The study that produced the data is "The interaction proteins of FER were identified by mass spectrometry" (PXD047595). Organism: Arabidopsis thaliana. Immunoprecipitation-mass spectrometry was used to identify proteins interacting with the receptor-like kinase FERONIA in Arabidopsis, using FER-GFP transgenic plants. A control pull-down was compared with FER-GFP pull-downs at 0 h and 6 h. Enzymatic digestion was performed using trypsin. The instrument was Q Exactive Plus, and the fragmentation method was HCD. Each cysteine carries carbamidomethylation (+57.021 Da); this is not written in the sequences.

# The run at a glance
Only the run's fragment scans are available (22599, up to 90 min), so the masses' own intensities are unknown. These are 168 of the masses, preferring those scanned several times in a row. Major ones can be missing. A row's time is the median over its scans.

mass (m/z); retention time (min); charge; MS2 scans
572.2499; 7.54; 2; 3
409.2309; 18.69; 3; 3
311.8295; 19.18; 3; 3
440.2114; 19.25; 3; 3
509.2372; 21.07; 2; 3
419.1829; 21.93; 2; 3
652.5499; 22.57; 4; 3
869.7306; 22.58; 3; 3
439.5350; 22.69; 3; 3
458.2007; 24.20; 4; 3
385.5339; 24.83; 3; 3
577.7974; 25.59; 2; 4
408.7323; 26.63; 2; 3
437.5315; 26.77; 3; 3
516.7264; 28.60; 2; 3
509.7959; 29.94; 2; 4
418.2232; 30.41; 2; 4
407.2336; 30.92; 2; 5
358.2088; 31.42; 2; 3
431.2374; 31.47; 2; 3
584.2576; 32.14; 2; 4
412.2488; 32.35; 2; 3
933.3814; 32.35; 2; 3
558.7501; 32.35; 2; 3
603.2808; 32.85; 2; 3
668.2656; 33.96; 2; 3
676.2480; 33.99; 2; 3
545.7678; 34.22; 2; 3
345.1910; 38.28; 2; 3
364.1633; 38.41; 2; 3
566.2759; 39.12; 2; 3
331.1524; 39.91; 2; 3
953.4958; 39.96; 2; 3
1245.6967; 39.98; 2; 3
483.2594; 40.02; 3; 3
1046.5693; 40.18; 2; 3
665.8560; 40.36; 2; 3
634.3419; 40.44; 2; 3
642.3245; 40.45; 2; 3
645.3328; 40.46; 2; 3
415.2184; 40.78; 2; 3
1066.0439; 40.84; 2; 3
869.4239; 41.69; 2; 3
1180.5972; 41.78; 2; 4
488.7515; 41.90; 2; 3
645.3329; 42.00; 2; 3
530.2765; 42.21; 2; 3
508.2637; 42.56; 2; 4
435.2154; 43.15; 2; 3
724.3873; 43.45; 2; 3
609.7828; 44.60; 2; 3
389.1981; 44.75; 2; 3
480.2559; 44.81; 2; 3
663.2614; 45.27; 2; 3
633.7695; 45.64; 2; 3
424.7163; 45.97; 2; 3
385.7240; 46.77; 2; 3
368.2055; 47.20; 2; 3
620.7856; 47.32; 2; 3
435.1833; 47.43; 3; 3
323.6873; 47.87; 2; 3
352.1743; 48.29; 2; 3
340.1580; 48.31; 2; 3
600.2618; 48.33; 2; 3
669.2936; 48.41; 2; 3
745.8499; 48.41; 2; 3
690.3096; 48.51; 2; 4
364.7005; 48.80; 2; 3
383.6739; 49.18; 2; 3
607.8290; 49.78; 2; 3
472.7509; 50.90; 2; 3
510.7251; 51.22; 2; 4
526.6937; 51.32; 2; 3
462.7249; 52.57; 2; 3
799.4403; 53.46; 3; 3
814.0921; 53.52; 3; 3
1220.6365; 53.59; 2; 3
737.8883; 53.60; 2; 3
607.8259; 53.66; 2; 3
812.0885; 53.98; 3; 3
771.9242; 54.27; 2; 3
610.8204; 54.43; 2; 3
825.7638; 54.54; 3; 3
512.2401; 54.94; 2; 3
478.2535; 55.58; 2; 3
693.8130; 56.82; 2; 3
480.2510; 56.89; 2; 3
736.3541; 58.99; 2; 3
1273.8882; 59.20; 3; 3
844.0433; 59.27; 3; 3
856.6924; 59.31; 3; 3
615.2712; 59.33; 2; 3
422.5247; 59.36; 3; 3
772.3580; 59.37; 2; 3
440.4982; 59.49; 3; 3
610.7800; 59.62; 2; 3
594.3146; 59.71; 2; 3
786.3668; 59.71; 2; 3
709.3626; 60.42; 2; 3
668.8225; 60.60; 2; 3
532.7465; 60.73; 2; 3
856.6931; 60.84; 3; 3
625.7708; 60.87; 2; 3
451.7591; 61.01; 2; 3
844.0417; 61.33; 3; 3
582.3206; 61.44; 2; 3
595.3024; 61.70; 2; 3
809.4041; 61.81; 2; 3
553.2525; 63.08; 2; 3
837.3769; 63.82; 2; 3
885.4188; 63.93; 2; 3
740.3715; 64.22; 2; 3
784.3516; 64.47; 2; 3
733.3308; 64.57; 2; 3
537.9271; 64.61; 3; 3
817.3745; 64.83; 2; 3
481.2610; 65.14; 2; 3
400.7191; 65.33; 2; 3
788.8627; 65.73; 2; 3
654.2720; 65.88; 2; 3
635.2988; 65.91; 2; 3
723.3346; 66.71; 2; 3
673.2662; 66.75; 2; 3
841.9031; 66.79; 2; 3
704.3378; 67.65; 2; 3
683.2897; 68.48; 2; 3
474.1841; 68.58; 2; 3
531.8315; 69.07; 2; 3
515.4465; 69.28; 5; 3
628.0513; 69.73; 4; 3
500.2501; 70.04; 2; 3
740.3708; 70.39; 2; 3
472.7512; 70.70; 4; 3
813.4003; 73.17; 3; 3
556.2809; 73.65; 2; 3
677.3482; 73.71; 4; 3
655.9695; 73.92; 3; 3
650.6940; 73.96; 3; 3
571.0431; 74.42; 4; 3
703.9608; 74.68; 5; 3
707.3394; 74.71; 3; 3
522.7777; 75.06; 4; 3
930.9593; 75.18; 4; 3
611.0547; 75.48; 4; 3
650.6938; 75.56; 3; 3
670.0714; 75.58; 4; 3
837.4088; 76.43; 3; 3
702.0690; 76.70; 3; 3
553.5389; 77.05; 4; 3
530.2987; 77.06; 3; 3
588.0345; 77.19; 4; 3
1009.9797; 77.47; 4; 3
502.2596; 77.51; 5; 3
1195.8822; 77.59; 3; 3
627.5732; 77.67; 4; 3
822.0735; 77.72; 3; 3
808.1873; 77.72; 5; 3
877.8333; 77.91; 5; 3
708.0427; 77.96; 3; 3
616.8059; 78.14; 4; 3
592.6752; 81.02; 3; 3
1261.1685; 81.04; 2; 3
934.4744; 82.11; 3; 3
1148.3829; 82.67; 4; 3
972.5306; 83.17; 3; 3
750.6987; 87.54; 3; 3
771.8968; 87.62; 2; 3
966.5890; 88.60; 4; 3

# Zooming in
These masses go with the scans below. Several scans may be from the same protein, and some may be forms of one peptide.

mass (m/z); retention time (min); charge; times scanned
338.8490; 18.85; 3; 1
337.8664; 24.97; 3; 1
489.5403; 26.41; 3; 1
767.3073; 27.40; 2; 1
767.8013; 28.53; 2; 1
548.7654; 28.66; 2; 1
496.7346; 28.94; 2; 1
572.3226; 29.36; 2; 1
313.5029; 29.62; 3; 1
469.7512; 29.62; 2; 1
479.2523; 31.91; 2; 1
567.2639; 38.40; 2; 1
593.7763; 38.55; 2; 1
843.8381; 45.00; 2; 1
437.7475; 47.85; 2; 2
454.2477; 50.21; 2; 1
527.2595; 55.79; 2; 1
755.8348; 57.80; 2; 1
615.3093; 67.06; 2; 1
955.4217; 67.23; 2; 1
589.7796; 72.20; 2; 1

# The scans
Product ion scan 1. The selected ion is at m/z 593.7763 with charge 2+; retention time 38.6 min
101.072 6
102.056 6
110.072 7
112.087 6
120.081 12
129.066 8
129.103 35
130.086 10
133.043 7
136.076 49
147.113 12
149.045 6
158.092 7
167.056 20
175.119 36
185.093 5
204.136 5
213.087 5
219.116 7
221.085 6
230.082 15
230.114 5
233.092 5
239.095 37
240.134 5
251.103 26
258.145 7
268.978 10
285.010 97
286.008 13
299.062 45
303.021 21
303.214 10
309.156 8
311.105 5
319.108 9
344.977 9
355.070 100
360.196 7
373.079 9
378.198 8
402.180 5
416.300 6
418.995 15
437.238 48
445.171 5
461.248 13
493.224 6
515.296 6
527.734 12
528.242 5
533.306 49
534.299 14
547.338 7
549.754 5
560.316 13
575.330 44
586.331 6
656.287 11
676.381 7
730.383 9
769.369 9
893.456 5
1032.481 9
Candidate peptides:
- GNM[Oxidation]VIYDSSGK	80%
- another sequence or form	20%
Fragment annotation: Y immonium at 136.076, y1-H2O at 129.103, y1 at 147.113, y6 at 656.287, y1-NH3 at 130.086, y7 at 769.369, b3 at 319.108, y4 at 378.198, y5 at 493.224, y2 at 204.136

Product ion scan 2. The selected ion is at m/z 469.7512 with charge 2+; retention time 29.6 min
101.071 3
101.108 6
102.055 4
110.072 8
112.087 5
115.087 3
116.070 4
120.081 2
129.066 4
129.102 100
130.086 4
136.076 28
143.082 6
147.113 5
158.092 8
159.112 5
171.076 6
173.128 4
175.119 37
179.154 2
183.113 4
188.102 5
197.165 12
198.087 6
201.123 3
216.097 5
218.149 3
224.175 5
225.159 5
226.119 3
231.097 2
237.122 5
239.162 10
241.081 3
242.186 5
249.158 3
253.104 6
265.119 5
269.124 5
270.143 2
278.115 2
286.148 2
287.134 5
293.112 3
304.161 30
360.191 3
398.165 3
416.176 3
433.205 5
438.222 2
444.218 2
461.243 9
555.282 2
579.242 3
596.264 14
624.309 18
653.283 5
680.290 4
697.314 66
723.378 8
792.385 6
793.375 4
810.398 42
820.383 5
Candidate peptides:
- KLTYEER	99%
Fragment annotation: y5 at 697.314, y6 at 810.398, y1 at 175.119, y2 at 304.161, Y immonium at 136.076, y4 at 596.264, y1-NH3 at 158.092, y6-H2O at 792.385, a1 at 101.108, b2-H2O at 224.175, b2-NH3 at 225.159, y3 at 433.205, internal TY-CO at 237.122, b2 at 242.186, y2-NH3 at 287.134, internal TY at 265.119, R-NH3 immonium at 112.087, y5-NH3 at 680.290, y6-NH3 at 793.375, E immonium at 102.055, y4-NH3 at 579.242, y3-NH3 at 416.176, internal YE at 293.112, y2-H2O at 286.148

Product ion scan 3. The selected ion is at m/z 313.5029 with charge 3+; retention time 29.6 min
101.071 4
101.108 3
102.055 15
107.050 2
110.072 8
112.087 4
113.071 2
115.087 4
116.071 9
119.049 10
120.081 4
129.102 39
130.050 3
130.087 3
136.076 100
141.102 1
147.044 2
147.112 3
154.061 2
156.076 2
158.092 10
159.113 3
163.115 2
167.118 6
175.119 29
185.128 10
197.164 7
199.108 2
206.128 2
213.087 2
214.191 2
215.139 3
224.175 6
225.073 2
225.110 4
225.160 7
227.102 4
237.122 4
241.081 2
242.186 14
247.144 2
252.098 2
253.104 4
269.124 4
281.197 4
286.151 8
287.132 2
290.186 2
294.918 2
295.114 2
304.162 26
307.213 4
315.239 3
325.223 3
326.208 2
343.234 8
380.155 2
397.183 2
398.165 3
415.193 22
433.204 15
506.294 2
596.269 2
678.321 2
Same neutral mass as scan 2, at another charge and at about the same time. Recurring here: scan 2's b2, y1, y2, y3 and y4.
Candidate peptides:
- KLTYEER	98%
Fragment annotation: Y immonium at 136.076, y1 at 175.119, y2 at 304.162, y3-H2O at 415.193, y3 at 433.204, E immonium at 102.055, b2 at 242.186, y1-NH3 at 158.092, y2-H2O at 286.151, b3 at 343.234, b2-NH3 at 225.160, b2-H2O at 224.175, R-NH3 immonium at 112.087, a1 at 101.108, b3-H2O at 325.223, internal LT at 215.139, a3 at 315.239, y2-NH3 at 287.132, y4 at 596.269, b3-NH3 at 326.208, b4 at 506.294, a2 at 214.191, b3-H2O^2 at 163.115

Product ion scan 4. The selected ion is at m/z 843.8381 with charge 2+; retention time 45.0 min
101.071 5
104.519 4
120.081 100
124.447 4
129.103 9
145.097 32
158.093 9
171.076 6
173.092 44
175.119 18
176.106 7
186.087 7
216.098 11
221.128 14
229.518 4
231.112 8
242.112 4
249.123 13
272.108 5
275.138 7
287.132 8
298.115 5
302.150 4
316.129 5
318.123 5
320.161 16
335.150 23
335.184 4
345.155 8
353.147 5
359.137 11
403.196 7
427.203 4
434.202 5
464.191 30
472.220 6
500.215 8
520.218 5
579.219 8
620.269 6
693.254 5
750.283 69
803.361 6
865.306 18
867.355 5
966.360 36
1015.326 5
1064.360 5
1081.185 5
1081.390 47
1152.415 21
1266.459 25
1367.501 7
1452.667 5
Candidate peptides:
- TAFTNADTDGNDECR	99%
Fragment annotation: F immonium at 120.081, y6 at 750.283, y9 at 1081.390, b2 at 173.092, y8 at 966.360, a2 at 145.097, y3 at 464.191, y11 at 1266.459, y2 at 335.150, y10 at 1152.415, y1 at 175.119, y7 at 865.306, b3 at 320.161, internal FT-CO at 221.128, internal FT at 249.123, internal TN at 216.098, y1-NH3 at 158.093, y4 at 579.219, internal FT-H2O at 231.112, internal TNA at 287.132, internal NA at 186.087, y12 at 1367.501, b4-H2O at 403.196, y9-NH3 at 1064.360, internal AFTN at 434.202, y5 at 693.254, y2-NH3 at 318.123, b3-H2O at 302.150

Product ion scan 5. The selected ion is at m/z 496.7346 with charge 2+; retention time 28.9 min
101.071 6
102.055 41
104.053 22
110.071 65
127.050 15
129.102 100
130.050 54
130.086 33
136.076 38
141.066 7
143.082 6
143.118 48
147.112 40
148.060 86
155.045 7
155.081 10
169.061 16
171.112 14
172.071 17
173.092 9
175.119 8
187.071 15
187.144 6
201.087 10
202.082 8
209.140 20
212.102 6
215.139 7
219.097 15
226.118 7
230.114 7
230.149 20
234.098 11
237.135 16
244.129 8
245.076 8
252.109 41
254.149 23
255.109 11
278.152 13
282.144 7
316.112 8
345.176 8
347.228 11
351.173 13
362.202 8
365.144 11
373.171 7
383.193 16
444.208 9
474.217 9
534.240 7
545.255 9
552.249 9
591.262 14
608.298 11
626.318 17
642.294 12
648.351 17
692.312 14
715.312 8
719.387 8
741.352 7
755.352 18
Candidate peptides:
- GGHVSNYMK	98%
Fragment annotation: y1-H2O at 129.102, H immonium at 110.071, b3 at 252.109, y1 at 147.112, Y immonium at 136.076, y1-NH3 at 130.086, M immonium at 104.053, y2 at 278.152, b4 at 351.173, y5 at 642.294, internal SNY at 365.144, b3-H2O at 234.098, b6 at 552.249, b7 at 715.312, y6 at 741.352, b6-H2O at 534.240

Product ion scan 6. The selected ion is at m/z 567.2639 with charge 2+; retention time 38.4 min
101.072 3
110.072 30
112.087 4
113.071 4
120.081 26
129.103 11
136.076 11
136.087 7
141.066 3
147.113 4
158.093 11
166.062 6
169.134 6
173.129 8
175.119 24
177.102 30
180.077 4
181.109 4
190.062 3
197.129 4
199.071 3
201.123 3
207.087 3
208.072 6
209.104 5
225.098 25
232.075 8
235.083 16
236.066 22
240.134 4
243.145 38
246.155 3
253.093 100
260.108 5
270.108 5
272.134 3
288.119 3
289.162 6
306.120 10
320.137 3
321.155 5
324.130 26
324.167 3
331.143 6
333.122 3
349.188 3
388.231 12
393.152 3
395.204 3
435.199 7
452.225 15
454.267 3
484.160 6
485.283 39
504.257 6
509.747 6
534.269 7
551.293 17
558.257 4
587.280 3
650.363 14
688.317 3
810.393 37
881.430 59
Candidate peptides:
- DHACVVGGYR	99%
Fragment annotation: b2 at 253.093, y8 at 881.430, y7 at 810.393, H immonium at 110.072, b3 at 324.130, a2 at 225.098, y1 at 175.119, y5 at 551.293, b2-H2O at 235.083, y4 at 452.225, y6 at 650.363, Y immonium at 136.076, y1-NH3 at 158.093, b3-H2O at 306.120, internal AC at 232.075, y4-NH3 at 435.199, y5-NH3 at 534.269, internal ACV at 331.143, b4 at 484.160, y9^2 at 509.747, internal HA at 209.104, internal CV at 260.108, y2-NH3 at 321.155, R-NH3 immonium at 112.087, prec-H2O^2 at 558.257, internal HA-CO at 181.109, y3 at 395.204

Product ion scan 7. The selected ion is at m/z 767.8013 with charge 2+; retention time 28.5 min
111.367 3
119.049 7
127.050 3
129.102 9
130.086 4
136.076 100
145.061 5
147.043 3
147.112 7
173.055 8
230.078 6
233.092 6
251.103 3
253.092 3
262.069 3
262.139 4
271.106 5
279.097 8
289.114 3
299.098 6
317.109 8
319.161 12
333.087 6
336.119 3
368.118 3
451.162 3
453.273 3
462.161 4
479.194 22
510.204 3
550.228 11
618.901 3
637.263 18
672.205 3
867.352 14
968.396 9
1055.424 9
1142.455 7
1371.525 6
Candidate peptides:
- YN[Deamidated]GGSSTTESACGDK	99%
Fragment annotation: Y immonium at 136.076, y4 at 479.194, y6 at 637.263, y8 at 867.352, y3 at 319.161, y5 at 550.228, y9 at 968.396, y1-H2O at 129.102, y10 at 1055.424, b2 at 279.097, internal N[Deamidated]GGS at 317.109, internal N[Deamidated]G at 173.055, y11 at 1142.455, y1 at 147.112, internal N[Deamidated]GG at 230.078, internal CGD at 333.087, y14 at 1371.525, internal GS at 145.061, b5-H2O at 462.161, y2 at 262.139, y1-NH3 at 130.086, b3 at 336.119, internal GGSS at 289.114, internal GS-H2O at 127.050, a2 at 251.103, b2-NH3 at 262.069

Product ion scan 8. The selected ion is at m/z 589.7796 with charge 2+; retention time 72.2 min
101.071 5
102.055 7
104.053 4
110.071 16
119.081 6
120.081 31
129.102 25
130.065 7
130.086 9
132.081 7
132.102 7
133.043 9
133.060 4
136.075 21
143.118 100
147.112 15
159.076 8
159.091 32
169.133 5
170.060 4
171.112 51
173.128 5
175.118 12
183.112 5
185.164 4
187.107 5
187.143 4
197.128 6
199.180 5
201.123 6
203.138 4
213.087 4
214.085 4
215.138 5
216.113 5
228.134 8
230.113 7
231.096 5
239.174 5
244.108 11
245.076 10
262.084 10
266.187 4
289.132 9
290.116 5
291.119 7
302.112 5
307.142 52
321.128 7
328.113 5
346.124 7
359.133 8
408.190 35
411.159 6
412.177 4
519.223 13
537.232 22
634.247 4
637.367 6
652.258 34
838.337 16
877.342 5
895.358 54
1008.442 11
Candidate peptides:
- GLLGWDETCK	99%
Fragment annotation: a2 at 143.118, y7 at 895.358, y2 at 307.142, b2 at 171.112, y3 at 408.190, y5 at 652.258, W immonium at 159.091, y1-H2O at 129.102, y4 at 537.232, y6 at 838.337, y1 at 147.112, y4-H2O at 519.223, internal GW at 244.108, y8 at 1008.442, internal TC at 262.084, internal DE at 245.076, y1-NH3 at 130.086, C(cam) immonium at 133.043, y2-H2O at 289.132, internal GWD at 359.133, E immonium at 102.055, internal DET at 346.124, y6-NH3^2 at 411.159, y2-NH3 at 290.116, internal ET at 231.096, internal GW-CO at 216.113, y7-H2O at 877.342, internal WD at 302.112, internal DET-H2O at 328.113, y5-H2O at 634.247, b3-H2O at 266.187, internal ET-H2O at 213.087

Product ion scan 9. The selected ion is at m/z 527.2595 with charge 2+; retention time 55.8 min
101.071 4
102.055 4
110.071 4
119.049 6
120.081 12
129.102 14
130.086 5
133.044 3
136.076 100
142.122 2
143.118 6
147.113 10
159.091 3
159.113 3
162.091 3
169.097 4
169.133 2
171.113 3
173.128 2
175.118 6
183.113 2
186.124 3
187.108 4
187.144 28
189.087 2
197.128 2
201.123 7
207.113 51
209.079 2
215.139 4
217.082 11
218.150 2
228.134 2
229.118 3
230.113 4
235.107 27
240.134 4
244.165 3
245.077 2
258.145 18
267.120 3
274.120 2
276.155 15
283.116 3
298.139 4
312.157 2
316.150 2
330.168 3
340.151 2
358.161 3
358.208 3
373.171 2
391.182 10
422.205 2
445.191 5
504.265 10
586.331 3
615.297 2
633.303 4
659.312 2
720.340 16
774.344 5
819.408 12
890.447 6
Candidate peptides:
- YAVSELDEK	99%
Fragment annotation: Y immonium at 136.076, a2 at 207.113, b2 at 235.107, y2-H2O at 258.145, y6 at 720.340, y2 at 276.155, y1-H2O at 129.102, y7 at 819.408, internal SE at 217.082, y3 at 391.182, y1 at 147.113, y4 at 504.265, internal LD-CO at 201.123, y8 at 890.447, internal AV-CO at 143.118, y1-NH3 at 130.086, internal SELD at 445.191, E immonium at 102.055, internal VS at 187.108, internal VSE-H2O at 298.139, y5 at 633.303, internal VS-H2O at 169.097, internal LD at 229.118, internal ELD at 358.161, internal SEL at 330.168, internal VS-CO at 159.113, internal AV at 171.113, internal VSE at 316.150, internal DE at 245.077, internal SE-CO at 189.087, internal ELD-H2O at 340.151, internal SEL-H2O at 312.157, y3-H2O at 373.171, y5-H2O at 615.297

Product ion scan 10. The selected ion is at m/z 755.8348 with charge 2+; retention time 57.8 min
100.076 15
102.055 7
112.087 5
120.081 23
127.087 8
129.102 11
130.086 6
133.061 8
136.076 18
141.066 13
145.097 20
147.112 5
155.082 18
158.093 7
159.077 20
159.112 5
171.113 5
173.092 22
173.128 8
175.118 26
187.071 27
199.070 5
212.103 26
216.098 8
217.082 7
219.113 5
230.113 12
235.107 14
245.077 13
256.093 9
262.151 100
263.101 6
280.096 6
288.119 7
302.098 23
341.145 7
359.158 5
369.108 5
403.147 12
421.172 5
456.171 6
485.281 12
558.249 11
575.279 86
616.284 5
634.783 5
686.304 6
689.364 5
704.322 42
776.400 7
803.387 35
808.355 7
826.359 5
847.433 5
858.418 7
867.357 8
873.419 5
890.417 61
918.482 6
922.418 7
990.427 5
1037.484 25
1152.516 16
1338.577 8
Candidate peptides:
- ATGEDFSVEPTDSR	99%
Fragment annotation: y2 at 262.151, y5 at 575.279, y8 at 890.417, y6 at 704.322, y7 at 803.387, internal GE at 187.071, y1 at 175.118, b3-H2O at 212.103, y9 at 1037.484, F immonium at 120.081, internal GED at 302.098, b2 at 173.092, internal TG at 159.077, a2 at 145.097, b2-H2O at 155.082, y10 at 1152.516, internal FS at 235.107, internal TG-H2O at 141.066, internal ED at 245.077, b3 at 230.113, internal TGED at 403.147, y5-NH3 at 558.249, y12 at 1338.577, internal TGE at 288.119, E immonium at 102.055, internal TD at 217.082, b4-H2O at 341.145, y1-NH3 at 158.093, y6-H2O at 686.304, b5-H2O at 456.171, internal DF at 263.101, R-NH3 immonium at 112.087, b4 at 359.158, internal TD-H2O at 199.070

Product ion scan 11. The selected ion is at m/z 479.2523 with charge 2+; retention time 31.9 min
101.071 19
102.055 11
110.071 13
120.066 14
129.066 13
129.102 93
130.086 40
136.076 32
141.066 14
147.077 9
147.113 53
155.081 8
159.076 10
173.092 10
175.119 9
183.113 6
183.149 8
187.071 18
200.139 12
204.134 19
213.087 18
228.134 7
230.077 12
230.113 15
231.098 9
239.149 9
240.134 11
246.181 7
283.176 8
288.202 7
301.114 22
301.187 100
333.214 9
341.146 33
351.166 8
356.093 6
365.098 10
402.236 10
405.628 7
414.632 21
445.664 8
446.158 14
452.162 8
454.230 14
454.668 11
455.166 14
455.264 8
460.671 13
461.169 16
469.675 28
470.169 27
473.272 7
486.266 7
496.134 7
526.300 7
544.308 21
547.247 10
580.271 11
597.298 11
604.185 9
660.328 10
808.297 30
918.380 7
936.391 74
Candidate peptides: unidentified

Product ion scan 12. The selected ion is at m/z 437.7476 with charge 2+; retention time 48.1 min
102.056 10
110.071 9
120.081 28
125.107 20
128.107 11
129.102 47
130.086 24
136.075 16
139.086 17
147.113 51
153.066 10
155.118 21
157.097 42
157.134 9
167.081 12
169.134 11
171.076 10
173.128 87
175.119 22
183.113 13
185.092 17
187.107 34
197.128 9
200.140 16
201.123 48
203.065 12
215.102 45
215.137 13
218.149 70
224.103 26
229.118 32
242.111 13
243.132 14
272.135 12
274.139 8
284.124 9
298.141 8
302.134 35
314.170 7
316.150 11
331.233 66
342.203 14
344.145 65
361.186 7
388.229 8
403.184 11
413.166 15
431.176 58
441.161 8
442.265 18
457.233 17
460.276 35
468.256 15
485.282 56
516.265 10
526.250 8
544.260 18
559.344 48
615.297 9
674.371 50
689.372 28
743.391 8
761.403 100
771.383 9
Candidate peptides:
- SLDDLLAK	95%
Fragment annotation: a2 at 173.128, y2 at 218.149, y3 at 331.233, internal LDD at 344.145, b4 at 431.176, y1 at 147.113, y6 at 674.371, y5 at 559.344, b2 at 201.123, y1-H2O at 129.102, y1-NH3 at 130.086, b5 at 544.260, y2-H2O at 200.140, b4-H2O at 413.166, internal DLL at 342.203, b2-H2O at 183.113, b3 at 316.150, a4 at 403.184, a5 at 516.265, b3-H2O at 298.141, b5-H2O at 526.250

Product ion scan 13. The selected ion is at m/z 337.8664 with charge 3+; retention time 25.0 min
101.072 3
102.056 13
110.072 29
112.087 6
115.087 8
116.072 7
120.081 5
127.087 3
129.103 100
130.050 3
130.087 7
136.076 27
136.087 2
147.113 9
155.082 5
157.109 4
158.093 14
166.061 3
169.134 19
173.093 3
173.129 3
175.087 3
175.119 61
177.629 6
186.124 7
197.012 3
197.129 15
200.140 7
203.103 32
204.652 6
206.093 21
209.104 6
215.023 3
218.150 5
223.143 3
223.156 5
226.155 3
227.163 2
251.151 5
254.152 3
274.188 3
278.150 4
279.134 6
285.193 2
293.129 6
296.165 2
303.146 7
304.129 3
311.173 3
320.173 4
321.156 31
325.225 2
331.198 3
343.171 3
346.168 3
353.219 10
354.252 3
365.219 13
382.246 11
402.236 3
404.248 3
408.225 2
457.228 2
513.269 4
Candidate peptides:
- GKPVVEAKPS	70%
- another sequence or form	30%
Fragment annotation: y2 at 203.103, E immonium at 102.056, b4-NH3 at 365.219, b4 at 382.246, b2 at 186.124, y5-H2O at 513.269, y4 at 402.236, y3 at 331.198, a4 at 354.252

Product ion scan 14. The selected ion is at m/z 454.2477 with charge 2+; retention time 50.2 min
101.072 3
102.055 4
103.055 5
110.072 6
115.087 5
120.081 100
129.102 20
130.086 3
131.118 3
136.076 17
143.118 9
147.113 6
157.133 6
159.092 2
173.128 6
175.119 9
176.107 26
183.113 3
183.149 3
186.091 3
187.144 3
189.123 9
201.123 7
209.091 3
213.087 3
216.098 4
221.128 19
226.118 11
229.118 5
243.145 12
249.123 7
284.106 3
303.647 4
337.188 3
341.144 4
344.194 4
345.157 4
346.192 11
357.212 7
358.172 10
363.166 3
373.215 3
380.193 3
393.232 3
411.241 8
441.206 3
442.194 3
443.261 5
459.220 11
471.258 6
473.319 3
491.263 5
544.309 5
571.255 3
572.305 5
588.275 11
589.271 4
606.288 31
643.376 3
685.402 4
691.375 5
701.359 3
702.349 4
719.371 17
Candidate peptides:
- FTNKDIVA	95%
Fragment annotation: F immonium at 120.081, b5 at 606.288, a2 at 221.128, b6 at 719.371, internal NK at 243.145, b5-H2O at 588.275, internal TNKD at 459.220, internal NKD at 358.172, y2 at 189.123, b2 at 249.123, internal KDI at 357.212, internal DI-CO at 201.123, internal NKDI at 471.258, a6 at 691.375, b4 at 491.263, internal DI at 229.118, b6-NH3 at 702.349, b5^2 at 303.647, internal TNK at 344.194, b3-H2O at 345.157, internal TN at 216.098, b3 at 363.166, b6-H2O at 701.359

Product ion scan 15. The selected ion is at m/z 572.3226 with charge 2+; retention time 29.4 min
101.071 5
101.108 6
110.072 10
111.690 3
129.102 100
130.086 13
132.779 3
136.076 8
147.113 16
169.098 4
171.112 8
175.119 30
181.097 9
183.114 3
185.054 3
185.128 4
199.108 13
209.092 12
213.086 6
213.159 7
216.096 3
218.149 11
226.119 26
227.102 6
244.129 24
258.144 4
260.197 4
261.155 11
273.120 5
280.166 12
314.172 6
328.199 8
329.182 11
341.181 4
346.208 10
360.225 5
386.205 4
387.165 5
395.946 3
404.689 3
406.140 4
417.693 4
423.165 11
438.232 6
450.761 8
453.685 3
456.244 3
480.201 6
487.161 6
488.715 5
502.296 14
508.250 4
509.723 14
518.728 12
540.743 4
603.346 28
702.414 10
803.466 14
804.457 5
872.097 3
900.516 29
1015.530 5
Candidate peptides:
- KDPTVTGVQAK	99%
Fragment annotation: y1-H2O at 129.102, y9 at 900.516, y6 at 603.346, b2-H2O at 226.119, b2 at 244.129, y1 at 147.113, y8 at 803.466, y5 at 502.296, y1-NH3 at 130.086, y3-NH3 at 329.182, y2 at 218.149, y3 at 346.208, y7 at 702.414, y9^2 at 450.761, y3-H2O at 328.199, a1 at 101.108, b2-NH3 at 227.102, Q immonium at 101.071, internal TGVQ at 386.205, b3 at 341.181, internal VTG at 258.144, internal PTVTG at 456.244

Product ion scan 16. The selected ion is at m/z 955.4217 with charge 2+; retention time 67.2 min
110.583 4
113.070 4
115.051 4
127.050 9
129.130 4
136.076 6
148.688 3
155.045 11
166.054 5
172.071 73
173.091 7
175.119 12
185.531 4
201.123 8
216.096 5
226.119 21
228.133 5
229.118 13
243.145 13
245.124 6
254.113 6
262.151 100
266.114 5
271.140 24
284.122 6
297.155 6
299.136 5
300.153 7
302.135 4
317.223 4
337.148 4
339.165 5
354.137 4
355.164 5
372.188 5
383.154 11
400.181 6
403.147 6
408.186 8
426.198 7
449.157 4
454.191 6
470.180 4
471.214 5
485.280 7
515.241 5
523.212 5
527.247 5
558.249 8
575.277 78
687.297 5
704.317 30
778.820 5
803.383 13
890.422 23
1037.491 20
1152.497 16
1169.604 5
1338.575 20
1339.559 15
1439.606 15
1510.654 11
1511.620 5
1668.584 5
Compared with scan 10, the neutral mass is about 399.17 Da heavier. Shared peaks include that scan's y2, y5, y6, y7, y8, y9, y10 and y12.
Candidate peptides:
- GNVEATGEDFSVEPTDSR	99%
Fragment annotation: y2 at 262.151, y5 at 575.277, b2 at 172.071, y6 at 704.317, b3 at 271.140, y8 at 890.422, y9 at 1037.491, y12 at 1338.575, y10 at 1152.497, y13 at 1439.606, y7 at 803.383, internal VE at 229.118, a3 at 243.145, y1 at 175.119, y14 at 1510.654, b2-NH3 at 155.045, b4-NH3 at 383.154, y5-NH3 at 558.249, internal VE-CO at 201.123, internal VEA at 300.153, internal AT at 173.091, y2-NH3 at 245.124, internal EAT-H2O at 284.122, b3-NH3 at 254.113, b4 at 400.181, internal TGED at 403.147, b5-NH3 at 454.191, b5 at 471.214, a4 at 372.188, y6-NH3 at 687.297, internal EAT at 302.135

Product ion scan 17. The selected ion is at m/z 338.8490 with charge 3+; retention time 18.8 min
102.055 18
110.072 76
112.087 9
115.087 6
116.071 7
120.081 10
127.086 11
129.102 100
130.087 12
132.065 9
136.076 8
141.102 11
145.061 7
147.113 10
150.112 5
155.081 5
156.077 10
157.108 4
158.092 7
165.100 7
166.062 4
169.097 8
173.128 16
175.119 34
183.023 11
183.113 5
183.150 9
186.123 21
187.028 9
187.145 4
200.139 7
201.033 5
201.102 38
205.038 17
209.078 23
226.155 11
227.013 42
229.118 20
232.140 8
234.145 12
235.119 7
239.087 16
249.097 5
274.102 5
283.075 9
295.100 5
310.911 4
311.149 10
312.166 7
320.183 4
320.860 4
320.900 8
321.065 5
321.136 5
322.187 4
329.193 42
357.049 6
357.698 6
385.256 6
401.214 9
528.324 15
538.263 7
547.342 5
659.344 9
Candidate peptides:
- NVSGEAKPGR	99%
Fragment annotation: y3 at 329.193, y1 at 175.119, a2 at 186.123, E immonium at 102.055, y5 at 528.324, R-NH3 immonium at 112.087, y8^2 at 401.214, y2 at 232.140, y3^2 at 165.100, y3-NH3 at 312.166, y1-NH3 at 158.092, y7^2 at 357.698, y6-H2O^2 at 320.183, y1-H2O at 157.108

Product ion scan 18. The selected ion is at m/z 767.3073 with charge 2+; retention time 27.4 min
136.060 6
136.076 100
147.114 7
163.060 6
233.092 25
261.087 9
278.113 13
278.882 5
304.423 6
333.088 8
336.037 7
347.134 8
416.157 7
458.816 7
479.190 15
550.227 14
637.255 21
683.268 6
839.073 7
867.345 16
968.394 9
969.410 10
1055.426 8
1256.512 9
Relative to scan 7, this peptide measures about 0.99 Da lighter. The peaks in common include scan 7's y1, y5, y6, y8 and y9. Shifted by that mass: scan 7's b2 to 278.113.
Candidate peptides:
- YNGGSSTTESACGDK	99%
Fragment annotation: Y immonium at 136.076, y6 at 637.255, y8 at 867.345, b5 at 479.190, y5 at 550.227, b2 at 278.113, y13 at 1256.512, y9 at 968.394, b2-NH3 at 261.087, internal CGD at 333.088, b11 at 1055.426, y1 at 147.114

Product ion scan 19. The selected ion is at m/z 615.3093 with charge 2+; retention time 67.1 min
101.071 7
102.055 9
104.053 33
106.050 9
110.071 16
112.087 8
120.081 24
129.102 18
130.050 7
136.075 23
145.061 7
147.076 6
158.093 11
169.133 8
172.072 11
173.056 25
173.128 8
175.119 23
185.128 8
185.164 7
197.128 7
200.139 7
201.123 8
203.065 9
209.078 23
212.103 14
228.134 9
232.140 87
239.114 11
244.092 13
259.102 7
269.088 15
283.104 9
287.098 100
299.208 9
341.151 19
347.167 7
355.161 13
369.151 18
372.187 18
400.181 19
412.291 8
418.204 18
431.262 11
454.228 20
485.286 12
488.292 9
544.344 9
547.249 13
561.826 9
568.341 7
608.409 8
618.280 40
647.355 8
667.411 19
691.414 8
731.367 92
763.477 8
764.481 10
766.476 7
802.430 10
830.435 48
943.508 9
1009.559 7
Candidate peptides:
- DGNLVLAEADGR	99%
Fragment annotation: b3 at 287.098, y7 at 731.367, y2 at 232.140, y8 at 830.435, y6 at 618.280, b2 at 173.056, y1 at 175.119, b4 at 400.181, y4 at 418.204, a4 at 372.187, b3-H2O at 269.088, internal ADG at 244.092, y5 at 547.249, y1-NH3 at 158.093, internal GN at 172.072, E immonium at 102.055, internal NL at 228.134, R-NH3 immonium at 112.087, internal LA at 185.128, a3 at 259.102, y3 at 347.167, internal NL-CO at 200.139, a2 at 145.061

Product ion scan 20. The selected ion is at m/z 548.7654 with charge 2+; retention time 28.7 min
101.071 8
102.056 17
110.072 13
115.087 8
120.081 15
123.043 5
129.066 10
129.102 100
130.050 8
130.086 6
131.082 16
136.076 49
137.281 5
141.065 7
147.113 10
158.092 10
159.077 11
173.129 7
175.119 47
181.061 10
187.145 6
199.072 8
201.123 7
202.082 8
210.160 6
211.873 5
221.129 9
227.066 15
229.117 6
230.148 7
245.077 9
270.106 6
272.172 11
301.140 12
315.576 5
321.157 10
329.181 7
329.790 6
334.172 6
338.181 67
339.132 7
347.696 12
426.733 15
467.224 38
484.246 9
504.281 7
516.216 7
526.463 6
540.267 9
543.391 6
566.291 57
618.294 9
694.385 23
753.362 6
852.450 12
Candidate peptides:
- EDGTKVEYR	99%
Fragment annotation: y2 at 338.181, y4 at 566.291, Y immonium at 136.076, y1 at 175.119, y3 at 467.224, y5 at 694.385, a1 at 102.056, internal GT-CO at 131.082, y7^2 at 426.733, b2-H2O at 227.066, y5^2 at 347.696, y7 at 852.450, internal GT at 159.077, y2-NH3 at 321.157, y1-NH3 at 158.092, b2 at 245.077, y8^2 at 484.246, internal GT-H2O at 141.065, internal TK at 230.148, internal VE-CO at 201.123, internal VE at 229.117

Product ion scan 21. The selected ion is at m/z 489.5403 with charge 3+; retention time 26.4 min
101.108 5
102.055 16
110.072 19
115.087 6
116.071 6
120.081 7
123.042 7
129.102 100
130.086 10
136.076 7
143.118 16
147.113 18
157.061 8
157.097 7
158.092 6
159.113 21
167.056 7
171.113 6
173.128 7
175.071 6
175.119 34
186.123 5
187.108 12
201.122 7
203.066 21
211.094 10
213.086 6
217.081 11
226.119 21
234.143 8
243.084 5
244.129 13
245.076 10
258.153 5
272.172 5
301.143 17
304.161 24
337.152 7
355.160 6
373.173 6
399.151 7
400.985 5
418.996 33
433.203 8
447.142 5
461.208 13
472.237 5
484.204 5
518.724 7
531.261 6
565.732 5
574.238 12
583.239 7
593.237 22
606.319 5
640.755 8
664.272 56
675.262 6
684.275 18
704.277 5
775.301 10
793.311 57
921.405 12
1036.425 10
Candidate peptides:
- VSDEDKEACEER	99%
Fragment annotation: y6 at 793.311, y5 at 664.272, y1 at 175.119, y2 at 304.161, y4 at 593.237, a2 at 159.113, internal SD at 203.066, y11^2 at 684.275, E immonium at 102.055, y7^2 at 461.208, internal DK at 244.129, b2 at 187.108, y7 at 921.405, y9-H2O^2 at 574.238, internal DE-CO at 217.081, y8 at 1036.425, y6-H2O at 775.301, internal DE at 245.076, y3 at 433.203, y10^2 at 640.755, y8^2 at 518.724, y9^2 at 583.239, internal EDK at 373.173, internal SD-CO at 175.071, y1-NH3 at 158.092, internal EDK-H2O at 355.160, y11-H2O^2 at 675.262, K immonium at 101.108

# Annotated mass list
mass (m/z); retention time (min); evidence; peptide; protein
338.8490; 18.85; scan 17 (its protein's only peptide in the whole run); NVSGEAKPGR; ABCG7 (rests on one peptide)
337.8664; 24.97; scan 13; GKPVVEAKPS (uncertain); Uncharacterized protein (A0A178W2X9), if the peptide is right
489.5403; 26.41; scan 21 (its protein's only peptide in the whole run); VSDEDKEACEER; EIF2A (rests on one peptide)
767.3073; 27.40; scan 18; YNGGSSTTESACGDK; At1g78850
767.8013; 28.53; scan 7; YN[Deamidated]GGSSTTESACGDK; At1g78850
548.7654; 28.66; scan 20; EDGTKVEYR; FIB1
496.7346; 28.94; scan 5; GGHVSNYMK; RPL5A (or a close relative)
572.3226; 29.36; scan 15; KDPTVTGVQAK; Uncharacterized protein (A0A178W2X9)
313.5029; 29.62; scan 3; KLTYEER; RPL5A (or a close relative)
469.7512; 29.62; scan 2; KLTYEER; RPL5A (or a close relative)
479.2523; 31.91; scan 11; unlabelled; -
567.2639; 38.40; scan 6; DHACVVGGYR; FIB1 (or a close relative)
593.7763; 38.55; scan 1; GNM[Oxidation]VIYDSSGK (uncertain); At1g78850, if the peptide is right
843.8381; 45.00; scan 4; TAFTNADTDGNDECR; At1g78850
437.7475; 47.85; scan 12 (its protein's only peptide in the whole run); SLDDLLAK; inositol oxygenase (A0A7G2DT51) (rests on one peptide)
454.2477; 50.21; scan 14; FTNKDIVA; RPL5A (or a close relative)
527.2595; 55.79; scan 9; YAVSELDEK; DIM
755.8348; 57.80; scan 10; ATGEDFSVEPTDSR; RPL5A (or a close relative)
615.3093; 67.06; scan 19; DGNLVLAEADGR; At1g78850 (or a close relative)
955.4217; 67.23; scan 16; GNVEATGEDFSVEPTDSR; RPL5A (or a close relative)
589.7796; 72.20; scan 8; GLLGWDETCK; At1g78850 (or a close relative)

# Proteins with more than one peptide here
- Scans 2, 3, 5, 10, 14 and 16: 5 peptides of Large ribosomal subunit protein uL18z (RPL5A, Q8LBI1). These scans cover residues 55-62, 121-138, 200-208 and 270-276 of its 301 residues. Each could also come from a close relative.
- Scans 4, 7, 8, 18 and 19: 4 peptides of EP1-like glycoprotein 3 (At1g78850, Q9ZVA4). These scans cover residues 110-121, 302-316, 340-349 and 376-390 of its 441 residues. 2 of the peptides could also come from a close relative. Scan 1 may belong here too.
- Scans 6 and 20: 2 peptides of rRNA 2'-O-methyltransferase fibrillarin 1 (FIB1, Q9FEF8). These scans cover residues 111-119 and 289-298 of its 308 residues. 1 of the peptides could also come from a close relative.